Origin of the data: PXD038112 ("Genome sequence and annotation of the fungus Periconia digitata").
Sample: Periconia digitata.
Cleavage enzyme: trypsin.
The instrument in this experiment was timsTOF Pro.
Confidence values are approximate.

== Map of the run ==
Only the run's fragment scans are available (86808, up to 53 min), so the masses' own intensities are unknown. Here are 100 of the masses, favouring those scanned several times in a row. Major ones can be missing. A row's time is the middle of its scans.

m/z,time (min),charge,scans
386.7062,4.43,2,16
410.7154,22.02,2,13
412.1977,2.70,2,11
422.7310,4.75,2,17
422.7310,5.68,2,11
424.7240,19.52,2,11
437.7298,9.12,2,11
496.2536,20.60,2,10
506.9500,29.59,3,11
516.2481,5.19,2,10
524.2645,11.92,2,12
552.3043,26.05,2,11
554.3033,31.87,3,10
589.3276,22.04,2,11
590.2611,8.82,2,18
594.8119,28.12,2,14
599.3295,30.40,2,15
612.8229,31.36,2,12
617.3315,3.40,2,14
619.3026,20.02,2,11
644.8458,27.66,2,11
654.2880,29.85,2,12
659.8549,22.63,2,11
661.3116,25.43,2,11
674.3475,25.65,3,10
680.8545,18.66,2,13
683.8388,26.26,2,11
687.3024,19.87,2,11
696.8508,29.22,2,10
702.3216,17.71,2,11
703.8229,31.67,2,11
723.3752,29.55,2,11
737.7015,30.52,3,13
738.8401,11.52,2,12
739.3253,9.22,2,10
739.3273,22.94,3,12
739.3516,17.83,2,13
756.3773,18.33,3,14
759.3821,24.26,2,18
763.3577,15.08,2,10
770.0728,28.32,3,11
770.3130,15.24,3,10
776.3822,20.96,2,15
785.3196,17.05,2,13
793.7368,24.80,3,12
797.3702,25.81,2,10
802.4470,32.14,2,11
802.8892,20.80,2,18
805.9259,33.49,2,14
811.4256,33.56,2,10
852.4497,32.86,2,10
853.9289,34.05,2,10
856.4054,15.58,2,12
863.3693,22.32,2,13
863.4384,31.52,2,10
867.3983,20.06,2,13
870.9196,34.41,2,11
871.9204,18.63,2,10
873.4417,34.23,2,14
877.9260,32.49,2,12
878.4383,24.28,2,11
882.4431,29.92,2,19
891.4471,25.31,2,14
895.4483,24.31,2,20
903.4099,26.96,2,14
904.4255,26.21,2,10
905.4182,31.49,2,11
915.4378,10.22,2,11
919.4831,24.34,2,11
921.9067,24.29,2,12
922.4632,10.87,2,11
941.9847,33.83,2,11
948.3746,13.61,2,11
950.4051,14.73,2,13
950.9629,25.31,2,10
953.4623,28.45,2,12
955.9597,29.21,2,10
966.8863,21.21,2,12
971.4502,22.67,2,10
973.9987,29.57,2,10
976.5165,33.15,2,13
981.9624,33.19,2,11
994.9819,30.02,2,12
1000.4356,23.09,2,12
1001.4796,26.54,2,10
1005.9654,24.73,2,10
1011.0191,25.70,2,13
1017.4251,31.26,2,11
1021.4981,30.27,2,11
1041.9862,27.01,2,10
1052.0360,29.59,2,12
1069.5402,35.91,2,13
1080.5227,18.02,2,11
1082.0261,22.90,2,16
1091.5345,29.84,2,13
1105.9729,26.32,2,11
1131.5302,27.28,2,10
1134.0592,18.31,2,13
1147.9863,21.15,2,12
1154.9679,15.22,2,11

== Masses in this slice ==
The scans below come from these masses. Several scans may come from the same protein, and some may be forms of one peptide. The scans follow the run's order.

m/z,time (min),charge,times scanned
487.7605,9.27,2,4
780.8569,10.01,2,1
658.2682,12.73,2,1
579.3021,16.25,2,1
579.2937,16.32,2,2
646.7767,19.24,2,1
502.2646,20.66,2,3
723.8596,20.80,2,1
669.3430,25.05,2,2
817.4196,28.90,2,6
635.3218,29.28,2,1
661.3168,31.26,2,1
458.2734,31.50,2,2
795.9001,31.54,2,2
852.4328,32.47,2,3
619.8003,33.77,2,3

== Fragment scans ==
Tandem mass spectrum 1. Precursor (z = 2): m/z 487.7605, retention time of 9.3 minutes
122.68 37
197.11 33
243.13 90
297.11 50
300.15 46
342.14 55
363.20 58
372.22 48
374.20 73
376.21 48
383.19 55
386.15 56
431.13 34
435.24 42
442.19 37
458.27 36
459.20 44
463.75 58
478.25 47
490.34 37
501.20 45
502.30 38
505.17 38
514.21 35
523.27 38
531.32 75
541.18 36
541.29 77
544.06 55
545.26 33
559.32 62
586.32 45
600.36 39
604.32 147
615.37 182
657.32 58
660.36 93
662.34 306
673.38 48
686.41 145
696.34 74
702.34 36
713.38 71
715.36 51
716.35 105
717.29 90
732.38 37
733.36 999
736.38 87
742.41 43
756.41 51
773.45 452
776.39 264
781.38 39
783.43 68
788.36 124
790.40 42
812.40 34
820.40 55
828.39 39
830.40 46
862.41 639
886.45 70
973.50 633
Sequence: not identified

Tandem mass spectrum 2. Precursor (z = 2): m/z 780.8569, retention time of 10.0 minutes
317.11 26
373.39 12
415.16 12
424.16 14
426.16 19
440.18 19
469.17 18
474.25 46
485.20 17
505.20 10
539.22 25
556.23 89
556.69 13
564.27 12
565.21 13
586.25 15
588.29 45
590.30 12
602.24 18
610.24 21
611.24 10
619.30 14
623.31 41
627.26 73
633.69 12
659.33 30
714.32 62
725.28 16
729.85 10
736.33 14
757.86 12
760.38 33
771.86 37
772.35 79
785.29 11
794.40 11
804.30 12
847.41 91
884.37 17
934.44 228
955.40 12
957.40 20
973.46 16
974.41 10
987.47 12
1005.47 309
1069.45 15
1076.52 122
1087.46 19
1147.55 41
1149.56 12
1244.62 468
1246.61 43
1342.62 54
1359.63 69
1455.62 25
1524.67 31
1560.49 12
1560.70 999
Sequence: SNDPAAASSTANPTEK
Confidence in the match: 99%
Protein: Uncharacterized protein (PDIGIT_LOCUS11957, A0A9W4UQ97)
Identified fragments:
474.25	y(4)
588.29	y(5)
659.33	y(6)
760.38	y(7)
847.41	y(8)
934.44	y(9)
1005.47	y(10)
1076.52	y(11)
1147.55	y(12)
1244.62	y(13)
1359.63	y(14)
317.11	b(3)
485.20	b(5)
556.23	b(6)
627.26	b(7)
714.32	b(8)
1087.46	b(12)
987.47	y(10)-18
1342.62	y(14)-17
610.24	b(7)-17
884.37	b(10)-18
955.40	b(11)-18
1069.45	b(12)-18
771.86	prec-18(2+)
772.35	prec-17(2+)
1560.70	prec

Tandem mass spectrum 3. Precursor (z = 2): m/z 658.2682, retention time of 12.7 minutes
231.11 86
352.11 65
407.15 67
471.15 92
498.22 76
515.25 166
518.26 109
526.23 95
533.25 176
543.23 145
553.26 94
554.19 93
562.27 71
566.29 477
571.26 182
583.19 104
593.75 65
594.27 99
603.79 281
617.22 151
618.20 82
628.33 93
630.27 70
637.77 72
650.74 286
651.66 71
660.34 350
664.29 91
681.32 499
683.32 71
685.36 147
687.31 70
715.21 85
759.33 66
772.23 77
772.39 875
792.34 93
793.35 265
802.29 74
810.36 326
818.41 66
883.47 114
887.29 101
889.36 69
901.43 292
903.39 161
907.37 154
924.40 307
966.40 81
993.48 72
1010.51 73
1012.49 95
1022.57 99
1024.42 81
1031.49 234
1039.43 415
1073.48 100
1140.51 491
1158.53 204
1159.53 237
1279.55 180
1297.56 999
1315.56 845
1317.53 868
Sequence: EFDNEDGYQAK
Confidence in the match: 99%
Protein: RNA helicase (PDIGIT_LOCUS687, A0A9W4XDB7)
Identified fragments:
566.29	y(5)
681.32	y(6)
810.36	y(7)
924.40	y(8)
1039.43	y(9)
593.75	y(10)(2+)
664.29	y(6)-17
792.34	y(7)-18
907.37	y(8)-17
617.22	b(5)-18
618.20	b(5)-17

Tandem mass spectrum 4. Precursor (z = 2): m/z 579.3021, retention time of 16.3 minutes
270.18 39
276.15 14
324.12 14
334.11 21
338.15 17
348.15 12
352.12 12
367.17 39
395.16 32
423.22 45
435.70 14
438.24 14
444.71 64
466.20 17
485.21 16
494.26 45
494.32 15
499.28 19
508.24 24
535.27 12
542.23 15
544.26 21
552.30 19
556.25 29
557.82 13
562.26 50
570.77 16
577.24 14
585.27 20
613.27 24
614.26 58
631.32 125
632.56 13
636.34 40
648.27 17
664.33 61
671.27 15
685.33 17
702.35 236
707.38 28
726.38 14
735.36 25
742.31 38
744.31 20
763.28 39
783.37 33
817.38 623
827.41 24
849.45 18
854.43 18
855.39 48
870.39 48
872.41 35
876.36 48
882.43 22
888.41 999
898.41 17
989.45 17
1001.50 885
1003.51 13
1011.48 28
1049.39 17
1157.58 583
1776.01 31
Sequence: GVIADAHAFEK
Confidence in the match: 99%
Protein: Phosducin domain-containing protein (PDIGIT_LOCUS14387, A0A9W4XR44)
Identified fragments:
276.15	y(2)
423.22	y(3)
494.26	y(4)
631.32	y(5)
702.35	y(6)
817.38	y(7)
888.41	y(8)
444.71	y(8)(2+)
1001.50	y(9)
270.18	b(3)
664.33	b(7)
735.36	b(8)
882.43	b(9)
1011.48	b(10)
685.33	y(6)-17
870.39	y(8)-18
435.70	y(8)-18(2+)
636.34	a(7)
1157.58	prec
324.12	DAH internal
348.15	AFE internal
395.16	ADAH internal

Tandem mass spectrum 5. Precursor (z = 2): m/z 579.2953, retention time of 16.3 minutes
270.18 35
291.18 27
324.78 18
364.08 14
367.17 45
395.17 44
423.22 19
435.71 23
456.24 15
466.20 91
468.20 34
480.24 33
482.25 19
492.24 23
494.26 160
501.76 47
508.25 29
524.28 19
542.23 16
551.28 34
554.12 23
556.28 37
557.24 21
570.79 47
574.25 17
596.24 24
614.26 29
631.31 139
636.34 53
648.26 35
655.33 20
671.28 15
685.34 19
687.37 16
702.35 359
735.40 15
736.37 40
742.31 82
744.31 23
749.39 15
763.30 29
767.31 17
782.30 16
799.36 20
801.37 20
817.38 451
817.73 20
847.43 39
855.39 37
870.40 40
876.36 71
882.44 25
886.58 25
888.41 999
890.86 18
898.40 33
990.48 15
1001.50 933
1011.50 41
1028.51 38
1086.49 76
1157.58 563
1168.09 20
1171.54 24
Same precursor as scan 4 and at about the same time. Recurring here: scan 4's b(9), y(3), y(4), y(5), y(6), y(7), y(8) and y(9).
Sequence: GVIADAHAFEK
Confidence in the match: 99%
Protein: Phosducin domain-containing protein (PDIGIT_LOCUS14387, A0A9W4XR44)
Identified fragments:
423.22	y(3)
494.26	y(4)
631.31	y(5)
702.35	y(6)
817.38	y(7)
888.41	y(8)
1001.50	y(9)
270.18	b(3)
456.24	b(5)
882.44	b(9)
799.36	y(7)-18
870.40	y(8)-18
492.24	y(9)-18(2+)
1157.58	prec
395.17	ADAH internal

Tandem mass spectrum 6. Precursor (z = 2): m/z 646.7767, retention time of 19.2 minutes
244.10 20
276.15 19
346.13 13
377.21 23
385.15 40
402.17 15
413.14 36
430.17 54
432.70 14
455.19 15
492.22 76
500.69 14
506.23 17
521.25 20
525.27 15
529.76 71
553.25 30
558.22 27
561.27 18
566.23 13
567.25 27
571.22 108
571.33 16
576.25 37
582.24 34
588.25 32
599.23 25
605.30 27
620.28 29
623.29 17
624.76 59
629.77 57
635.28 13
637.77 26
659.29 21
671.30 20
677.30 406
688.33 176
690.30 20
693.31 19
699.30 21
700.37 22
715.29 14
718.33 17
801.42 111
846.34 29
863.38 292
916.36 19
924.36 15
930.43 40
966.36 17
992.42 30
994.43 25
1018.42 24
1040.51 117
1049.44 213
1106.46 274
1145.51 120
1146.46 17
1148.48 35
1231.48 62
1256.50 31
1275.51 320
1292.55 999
Sequence: WGGEWGQDTEK
Confidence in the match: 99%
Protein: Uncharacterized protein (PDIGIT_LOCUS11957, A0A9W4UQ97)
Identified fragments:
377.21	y(3)
492.22	y(4)
620.28	y(5)
677.30	y(6)
863.38	y(7)
992.42	y(8)
1049.44	y(9)
1106.46	y(10)
430.17	b(4)
916.36	b(8)
1146.46	b(10)
659.29	y(6)-18
402.17	a(4)
637.77	prec-18(2+)
1292.55	prec

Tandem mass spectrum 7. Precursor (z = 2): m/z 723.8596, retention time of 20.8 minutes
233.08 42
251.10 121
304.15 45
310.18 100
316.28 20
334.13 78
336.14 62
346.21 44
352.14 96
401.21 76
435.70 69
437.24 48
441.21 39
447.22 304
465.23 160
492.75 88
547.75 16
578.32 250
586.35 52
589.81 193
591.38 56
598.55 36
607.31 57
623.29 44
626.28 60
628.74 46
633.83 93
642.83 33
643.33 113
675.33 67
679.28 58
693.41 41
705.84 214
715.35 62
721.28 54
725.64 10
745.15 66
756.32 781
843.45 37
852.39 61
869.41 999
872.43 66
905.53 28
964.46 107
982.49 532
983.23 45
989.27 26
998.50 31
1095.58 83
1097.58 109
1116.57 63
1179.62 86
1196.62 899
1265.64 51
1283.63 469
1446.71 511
Sequence: YSTIILDEAHER
Confidence in the match: 99%
Protein: RNA helicase (PDIGIT_LOCUS687, A0A9W4XDB7)
Identified fragments:
441.21	y(3)
756.32	y(6)
869.41	y(7)
982.49	y(8)
1095.58	y(9)
1196.62	y(10)
251.10	b(2)
352.14	b(3)
465.23	b(4)
578.32	b(5)
623.29	y(5)-18
852.39	y(7)-17
589.81	y(10)-18(2+)
1265.64	y(11)-18
334.13	b(3)-18
447.22	b(4)-18
437.24	a(4)
715.35	prec-17(2+)

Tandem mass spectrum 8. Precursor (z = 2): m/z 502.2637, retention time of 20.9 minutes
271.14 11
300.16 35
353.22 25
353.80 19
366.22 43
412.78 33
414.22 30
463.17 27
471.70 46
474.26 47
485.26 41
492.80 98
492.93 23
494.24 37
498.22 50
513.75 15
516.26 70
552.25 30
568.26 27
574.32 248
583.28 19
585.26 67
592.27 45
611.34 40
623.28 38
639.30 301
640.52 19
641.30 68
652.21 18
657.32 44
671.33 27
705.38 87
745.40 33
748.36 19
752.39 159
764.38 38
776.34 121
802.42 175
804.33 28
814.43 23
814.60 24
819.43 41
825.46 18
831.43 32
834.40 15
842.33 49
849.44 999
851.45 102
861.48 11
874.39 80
Sequence: GPPISFETR
Confidence in the match: 40%
Runners-up: something unlisted (confidence 60%)
Protein: non-specific serine/threonine protein kinase (PDIGIT_LOCUS4747, A0A9W4XKC9), if the peptide is right
Identified fragments:
639.30	y(5)
752.39	y(6)
849.44	y(7)
831.43	y(7)-18

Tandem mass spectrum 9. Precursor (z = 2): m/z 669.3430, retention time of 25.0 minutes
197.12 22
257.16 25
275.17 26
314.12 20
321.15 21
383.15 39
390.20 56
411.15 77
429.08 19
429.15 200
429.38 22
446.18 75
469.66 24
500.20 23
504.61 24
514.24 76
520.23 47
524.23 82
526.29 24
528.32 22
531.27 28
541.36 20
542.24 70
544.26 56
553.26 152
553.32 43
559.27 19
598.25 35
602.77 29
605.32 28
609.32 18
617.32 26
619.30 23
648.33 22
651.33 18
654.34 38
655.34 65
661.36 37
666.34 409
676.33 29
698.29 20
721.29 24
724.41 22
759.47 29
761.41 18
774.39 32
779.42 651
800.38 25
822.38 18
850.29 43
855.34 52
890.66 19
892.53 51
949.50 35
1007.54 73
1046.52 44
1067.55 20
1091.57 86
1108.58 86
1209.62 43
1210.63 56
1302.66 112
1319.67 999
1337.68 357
Sequence: QTTDIILYDQK
Confidence in the match: 99%
Protein: Coatomer subunit zeta (PDIGIT_LOCUS8230, A0A9W4UEV8)
Identified fragments:
275.17	y(2)
390.20	y(3)
553.26	y(4)
666.34	y(5)
779.42	y(6)
892.53	y(7)
1007.54	y(8)
1108.58	y(9)
1209.62	y(10)
605.32	y(10)(2+)
446.18	b(4)
559.27	b(5)
257.16	y(2)-18
648.33	y(5)-18
761.41	y(6)-18
1091.57	y(9)-17
429.15	b(4)-17
542.24	b(5)-17
654.34	b(6)-18
655.34	b(6)-17
1046.52	b(9)-17
520.23	LYDQ internal
1210.63	y(10) M+1

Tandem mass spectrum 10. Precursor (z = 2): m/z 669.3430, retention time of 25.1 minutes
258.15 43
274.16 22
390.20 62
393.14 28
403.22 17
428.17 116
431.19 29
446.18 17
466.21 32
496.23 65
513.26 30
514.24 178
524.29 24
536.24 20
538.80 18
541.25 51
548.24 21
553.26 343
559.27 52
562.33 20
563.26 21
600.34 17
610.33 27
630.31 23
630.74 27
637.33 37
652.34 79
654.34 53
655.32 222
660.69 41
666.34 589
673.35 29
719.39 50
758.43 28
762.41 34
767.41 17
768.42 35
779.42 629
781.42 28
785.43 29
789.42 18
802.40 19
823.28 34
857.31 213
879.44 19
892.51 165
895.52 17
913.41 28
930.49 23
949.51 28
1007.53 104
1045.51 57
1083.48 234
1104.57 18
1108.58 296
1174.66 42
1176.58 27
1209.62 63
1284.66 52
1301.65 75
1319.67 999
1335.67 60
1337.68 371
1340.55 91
Same precursor as scan 9 and at about the same time. Shared peaks include that scan's y(3), y(4), y(5), y(6), y(7), y(8), y(9) and y(10).
Sequence: QTTDIILYDQK
Confidence in the match: 99%
Protein: Coatomer subunit zeta (PDIGIT_LOCUS8230, A0A9W4UEV8)
Identified fragments:
390.20	y(3)
553.26	y(4)
666.34	y(5)
779.42	y(6)
892.51	y(7)
1007.53	y(8)
1108.58	y(9)
1209.62	y(10)
446.18	b(4)
559.27	b(5)
785.43	b(7)
258.15	y(2)-17
536.24	y(4)-17
762.41	y(6)-17
428.17	b(4)-18
541.25	b(5)-18
654.34	b(6)-18
655.32	b(6)-17
767.41	b(7)-18
768.42	b(7)-17
930.49	b(8)-18
1045.51	b(9)-18
1337.68	prec

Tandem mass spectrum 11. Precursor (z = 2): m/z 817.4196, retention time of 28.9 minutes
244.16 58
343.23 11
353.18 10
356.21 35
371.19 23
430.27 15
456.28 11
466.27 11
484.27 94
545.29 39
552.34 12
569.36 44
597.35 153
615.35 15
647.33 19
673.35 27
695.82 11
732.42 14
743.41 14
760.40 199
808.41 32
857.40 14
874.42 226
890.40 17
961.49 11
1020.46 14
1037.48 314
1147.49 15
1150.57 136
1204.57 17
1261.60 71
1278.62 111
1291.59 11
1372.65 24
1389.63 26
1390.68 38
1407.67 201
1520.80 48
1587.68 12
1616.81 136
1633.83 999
Sequence: no confident match

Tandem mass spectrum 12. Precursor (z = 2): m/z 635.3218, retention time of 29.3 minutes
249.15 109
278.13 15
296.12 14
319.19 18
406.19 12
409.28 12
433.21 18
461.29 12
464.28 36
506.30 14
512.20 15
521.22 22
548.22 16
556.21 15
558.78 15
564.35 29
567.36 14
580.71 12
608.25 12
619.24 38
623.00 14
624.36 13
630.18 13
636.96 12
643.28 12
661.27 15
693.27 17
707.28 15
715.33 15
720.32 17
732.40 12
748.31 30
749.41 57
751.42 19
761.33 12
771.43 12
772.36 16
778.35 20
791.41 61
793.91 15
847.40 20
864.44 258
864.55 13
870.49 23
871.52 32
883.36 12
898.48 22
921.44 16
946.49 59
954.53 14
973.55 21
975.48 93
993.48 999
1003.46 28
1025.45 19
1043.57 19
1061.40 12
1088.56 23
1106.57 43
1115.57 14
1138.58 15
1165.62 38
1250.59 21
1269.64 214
Sequence: YIEDDAVFAVK
Confidence in the match: 99%
Protein: Aromatic compound dioxygenase (PDIGIT_LOCUS6111, A0A9W4UBW2)
Identified fragments:
464.28	y(4)
749.41	y(7)
864.44	y(8)
993.48	y(9)
1106.57	y(10)
406.19	b(3)
521.22	b(4)
707.28	b(6)
847.40	y(8)-17
975.48	y(9)-18
1088.56	y(10)-18
249.15	a(2)
1269.64	prec
433.21	DAVF internal

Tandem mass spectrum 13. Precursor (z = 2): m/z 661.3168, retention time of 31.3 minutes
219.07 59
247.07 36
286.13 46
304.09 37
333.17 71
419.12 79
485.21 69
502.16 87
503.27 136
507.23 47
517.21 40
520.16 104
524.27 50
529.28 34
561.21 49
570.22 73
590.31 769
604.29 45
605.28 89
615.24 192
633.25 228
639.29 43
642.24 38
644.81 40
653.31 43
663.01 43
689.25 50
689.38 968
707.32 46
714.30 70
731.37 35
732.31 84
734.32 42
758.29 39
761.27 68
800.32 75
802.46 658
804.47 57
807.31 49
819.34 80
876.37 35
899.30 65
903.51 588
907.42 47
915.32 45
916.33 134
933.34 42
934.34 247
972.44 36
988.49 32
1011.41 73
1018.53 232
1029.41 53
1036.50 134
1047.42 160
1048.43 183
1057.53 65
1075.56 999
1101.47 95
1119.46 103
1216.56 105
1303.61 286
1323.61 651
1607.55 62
Sequence: DMGDTIVSGIEGK
Confidence in the match: 99%
Protein: Aromatic compound dioxygenase (PDIGIT_LOCUS6111, A0A9W4UBW2)
Identified fragments:
333.17	y(3)
503.27	y(5)
590.31	y(6)
689.38	y(7)
802.46	y(8)
903.51	y(9)
1018.53	y(10)
1075.56	y(11)
247.07	b(2)
419.12	b(4)
520.16	b(5)
633.25	b(6)
732.31	b(7)
819.34	b(8)
876.37	b(9)
1057.53	y(11)-18
529.28	y(11)-18(2+)
502.16	b(5)-18
615.24	b(6)-18
714.30	b(7)-18
219.07	a(2)

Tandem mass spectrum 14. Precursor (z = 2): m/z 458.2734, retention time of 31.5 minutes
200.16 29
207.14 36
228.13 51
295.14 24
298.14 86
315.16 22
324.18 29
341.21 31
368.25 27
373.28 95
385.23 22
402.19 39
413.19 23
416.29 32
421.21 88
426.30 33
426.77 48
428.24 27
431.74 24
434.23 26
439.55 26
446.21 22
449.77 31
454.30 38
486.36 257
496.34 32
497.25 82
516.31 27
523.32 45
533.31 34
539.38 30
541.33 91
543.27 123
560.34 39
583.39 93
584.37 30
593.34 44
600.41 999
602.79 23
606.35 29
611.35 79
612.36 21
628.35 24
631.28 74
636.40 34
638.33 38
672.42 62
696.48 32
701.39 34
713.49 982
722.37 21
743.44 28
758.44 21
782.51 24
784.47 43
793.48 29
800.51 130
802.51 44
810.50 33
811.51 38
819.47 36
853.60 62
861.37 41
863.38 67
Sequence: DSLNILLK
Confidence in the match: 99%
Protein: Coatomer subunit zeta (PDIGIT_LOCUS8230, A0A9W4UEV8)
Identified fragments:
373.28	y(3)
486.36	y(4)
600.41	y(5)
713.49	y(6)
800.51	y(7)
543.27	b(5)
583.39	y(5)-17
782.51	y(7)-18
298.14	b(3)-18
449.77	prec-17(2+)
315.16	SLN internal
341.21	LNI internal
428.24	SLNI internal

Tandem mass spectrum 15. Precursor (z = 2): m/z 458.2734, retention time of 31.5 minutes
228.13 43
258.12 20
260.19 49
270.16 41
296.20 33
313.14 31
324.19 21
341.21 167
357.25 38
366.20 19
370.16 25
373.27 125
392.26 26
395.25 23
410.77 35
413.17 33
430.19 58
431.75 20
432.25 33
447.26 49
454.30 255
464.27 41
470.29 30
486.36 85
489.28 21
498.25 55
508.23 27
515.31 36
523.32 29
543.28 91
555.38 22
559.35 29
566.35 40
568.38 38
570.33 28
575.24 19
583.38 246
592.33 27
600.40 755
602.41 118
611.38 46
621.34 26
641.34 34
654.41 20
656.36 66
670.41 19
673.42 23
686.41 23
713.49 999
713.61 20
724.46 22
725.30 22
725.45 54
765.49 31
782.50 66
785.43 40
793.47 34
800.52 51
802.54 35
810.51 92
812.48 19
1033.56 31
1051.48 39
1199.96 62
The same precursor as scan 14 and at about the same time. The peaks in common include scan 14's b(5), y(3), y(4), y(5), y(6) and y(7).
Sequence: DSLNILLK
Confidence in the match: 99%
Protein: Coatomer subunit zeta (PDIGIT_LOCUS8230, A0A9W4UEV8)
Identified fragments:
260.19	y(2)
373.27	y(3)
486.36	y(4)
600.40	y(5)
713.49	y(6)
357.25	y(6)(2+)
800.52	y(7)
430.19	b(4)
543.28	b(5)
656.36	b(6)
583.38	y(5)-17
782.50	y(7)-18
392.26	y(7)-17(2+)
413.17	b(4)-17
228.13	LN internal
341.21	LNI internal
454.30	LNIL internal

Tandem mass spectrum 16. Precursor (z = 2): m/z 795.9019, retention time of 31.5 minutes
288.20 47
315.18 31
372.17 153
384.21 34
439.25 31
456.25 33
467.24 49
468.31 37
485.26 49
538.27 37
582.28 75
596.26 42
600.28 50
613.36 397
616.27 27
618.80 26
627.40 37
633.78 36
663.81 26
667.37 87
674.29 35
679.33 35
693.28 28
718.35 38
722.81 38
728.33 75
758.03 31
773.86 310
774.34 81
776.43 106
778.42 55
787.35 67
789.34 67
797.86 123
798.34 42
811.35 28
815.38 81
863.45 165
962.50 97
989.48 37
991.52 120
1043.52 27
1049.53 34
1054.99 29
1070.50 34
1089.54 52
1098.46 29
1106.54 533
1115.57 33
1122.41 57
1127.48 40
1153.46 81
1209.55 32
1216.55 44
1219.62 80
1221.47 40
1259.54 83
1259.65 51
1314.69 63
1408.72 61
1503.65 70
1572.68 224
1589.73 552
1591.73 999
Sequence: EELIDQSYPEVLR
Confidence in the match: 99%
Protein: RNA helicase (PDIGIT_LOCUS687, A0A9W4XDB7)
Identified fragments:
288.20	y(2)
613.36	y(5)
776.43	y(6)
863.45	y(7)
991.52	y(8)
1106.54	y(9)
1219.62	y(10)
372.17	b(3)
485.26	b(4)
600.28	b(5)
815.38	b(7)
1089.54	y(9)-17
1314.69	y(11)-18
467.24	b(4)-18
582.28	b(5)-18
798.34	b(7)-17
439.25	PEVL internal

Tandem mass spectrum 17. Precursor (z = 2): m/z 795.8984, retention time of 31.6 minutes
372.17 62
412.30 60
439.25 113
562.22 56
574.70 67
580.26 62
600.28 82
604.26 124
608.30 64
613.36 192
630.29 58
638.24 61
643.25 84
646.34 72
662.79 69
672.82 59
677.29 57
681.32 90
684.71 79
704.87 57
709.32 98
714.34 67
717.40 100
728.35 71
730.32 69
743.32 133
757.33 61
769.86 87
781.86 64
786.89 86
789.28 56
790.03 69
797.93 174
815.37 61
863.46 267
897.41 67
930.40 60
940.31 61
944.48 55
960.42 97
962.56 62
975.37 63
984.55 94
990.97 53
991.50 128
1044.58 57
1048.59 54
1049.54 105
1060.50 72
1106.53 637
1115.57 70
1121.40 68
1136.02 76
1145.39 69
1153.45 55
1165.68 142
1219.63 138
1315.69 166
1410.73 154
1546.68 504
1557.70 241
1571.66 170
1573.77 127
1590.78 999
Same precursor as scan 16 and at about the same time. Recurring here: that scan's b(3), b(5), b(7), y(5), y(7), y(8), y(9) and y(10).
Sequence: EELIDQSYPEVLR
Confidence in the match: 99%
Protein: RNA helicase (PDIGIT_LOCUS687, A0A9W4XDB7)
Identified fragments:
613.36	y(5)
863.46	y(7)
991.50	y(8)
1106.53	y(9)
1219.63	y(10)
372.17	b(3)
600.28	b(5)
728.35	b(6)
815.37	b(7)
1315.69	y(11)-17
960.42	b(8)-18
786.89	prec-18(2+)
1590.78	prec
439.25	PEVL internal

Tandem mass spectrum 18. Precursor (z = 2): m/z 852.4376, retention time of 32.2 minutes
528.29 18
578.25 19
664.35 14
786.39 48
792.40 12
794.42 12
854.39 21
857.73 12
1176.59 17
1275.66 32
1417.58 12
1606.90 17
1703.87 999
Sequence: DSLLVDFKPIQGDEK
Confidence in the match: 60%
Runners-up: something unlisted (confidence 40%)
Protein: Aromatic compound dioxygenase (PDIGIT_LOCUS6111, A0A9W4UBW2), if the peptide is right
Identified fragments:
786.39	y(7)
1176.59	y(10)
1275.66	y(11)
528.29	b(5)

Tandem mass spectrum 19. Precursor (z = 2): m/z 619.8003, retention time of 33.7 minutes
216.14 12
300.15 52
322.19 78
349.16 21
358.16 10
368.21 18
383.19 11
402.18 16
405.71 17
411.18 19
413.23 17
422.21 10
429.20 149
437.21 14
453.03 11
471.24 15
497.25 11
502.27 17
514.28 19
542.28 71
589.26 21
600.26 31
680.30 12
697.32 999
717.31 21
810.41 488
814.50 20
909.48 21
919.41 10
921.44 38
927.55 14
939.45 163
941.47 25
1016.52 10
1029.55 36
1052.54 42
Sequence: ADLELPYDFR
Confidence in the match: 99%
Protein: Aromatic compound dioxygenase (PDIGIT_LOCUS6111, A0A9W4UBW2)
Identified fragments:
322.19	y(2)
437.21	y(3)
600.26	y(4)
697.32	y(5)
349.16	y(5)(2+)
810.41	y(6)
405.71	y(6)(2+)
939.45	y(7)
1052.54	y(8)
300.15	b(3)
429.20	b(4)
542.28	b(5)
680.30	y(5)-17
921.44	y(7)-18
411.18	b(4)-18
514.28	a(5)
358.16	DLE internal

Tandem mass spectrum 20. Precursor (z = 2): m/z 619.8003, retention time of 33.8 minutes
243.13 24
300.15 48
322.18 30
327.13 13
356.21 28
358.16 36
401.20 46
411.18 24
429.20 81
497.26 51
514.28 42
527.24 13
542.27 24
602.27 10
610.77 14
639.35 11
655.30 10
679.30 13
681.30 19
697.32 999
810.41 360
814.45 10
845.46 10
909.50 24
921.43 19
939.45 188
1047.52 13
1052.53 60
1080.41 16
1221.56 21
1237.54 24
Same precursor as scan 19 and at about the same time. Recurring here: scan 19's b(3), b(4), y(2), y(5), y(6), y(7) and y(8).
Sequence: ADLELPYDFR
Confidence in the match: 99%
Protein: Aromatic compound dioxygenase (PDIGIT_LOCUS6111, A0A9W4UBW2)
Identified fragments:
322.18	y(2)
697.32	y(5)
810.41	y(6)
939.45	y(7)
1052.53	y(8)
300.15	b(3)
429.20	b(4)
411.18	b(4)-18
401.20	a(4)
356.21	LEL internal
358.16	DLE internal

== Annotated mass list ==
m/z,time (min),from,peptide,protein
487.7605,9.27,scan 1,unassigned,-
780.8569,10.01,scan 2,SNDPAAASSTANPTEK,Uncharacterized protein (A0A9W4UQ97)
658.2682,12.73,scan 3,EFDNEDGYQAK,RNA helicase (A0A9W4XDB7)
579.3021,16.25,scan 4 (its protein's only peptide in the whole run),GVIADAHAFEK,Phosducin domain-containing protein (A0A9W4XR44) (rests on one peptide)
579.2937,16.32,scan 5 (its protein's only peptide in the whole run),GVIADAHAFEK,Phosducin domain-containing protein (A0A9W4XR44) (rests on one peptide)
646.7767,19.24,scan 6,WGGEWGQDTEK,Uncharacterized protein (A0A9W4UQ97)
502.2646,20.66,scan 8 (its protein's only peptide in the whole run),GPPISFETR (only a guess),"non-specific serine/threonine protein kinase (A0A9W4XKC9), if the peptide is right (rests on one peptide)"
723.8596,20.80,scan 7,YSTIILDEAHER,RNA helicase (A0A9W4XDB7)
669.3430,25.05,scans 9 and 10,QTTDIILYDQK,Coatomer subunit zeta (A0A9W4UEV8)
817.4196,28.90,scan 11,unassigned,-
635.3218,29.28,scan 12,YIEDDAVFAVK,Aromatic compound dioxygenase (A0A9W4UBW2)
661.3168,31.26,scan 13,DMGDTIVSGIEGK,Aromatic compound dioxygenase (A0A9W4UBW2)
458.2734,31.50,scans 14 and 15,DSLNILLK,Coatomer subunit zeta (A0A9W4UEV8)
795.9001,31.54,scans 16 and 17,EELIDQSYPEVLR,RNA helicase (A0A9W4XDB7)
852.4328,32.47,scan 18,DSLLVDFKPIQGDEK (uncertain),"Aromatic compound dioxygenase (A0A9W4UBW2), if the peptide is right"
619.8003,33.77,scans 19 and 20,ADLELPYDFR,Aromatic compound dioxygenase (A0A9W4UBW2)

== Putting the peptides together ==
- Scans 2 and 6: 2 peptides of Uncharacterized protein (PDIGIT_LOCUS11957, A0A9W4UQ97). These scans cover residues 11-26 and 41-51 of its 81 residues.
- Scans 3, 7, 16 and 17: 3 peptides of RNA helicase (PDIGIT_LOCUS687, A0A9W4XDB7). These scans cover residues 6-16, 214-225 and 454-466 of its 763 residues.
- Scans 9, 10, 14 and 15: 2 peptides of Coatomer subunit zeta (PDIGIT_LOCUS8230, A0A9W4UEV8). These scans cover residues 68-78 and 112-119 of its 199 residues.
- Scans 12, 13, 19 and 20: 3 peptides of Aromatic compound dioxygenase (PDIGIT_LOCUS6111, A0A9W4UBW2). These scans cover residues 127-139, 256-266 and 282-291 of its 314 residues. Scan 18 may belong here too.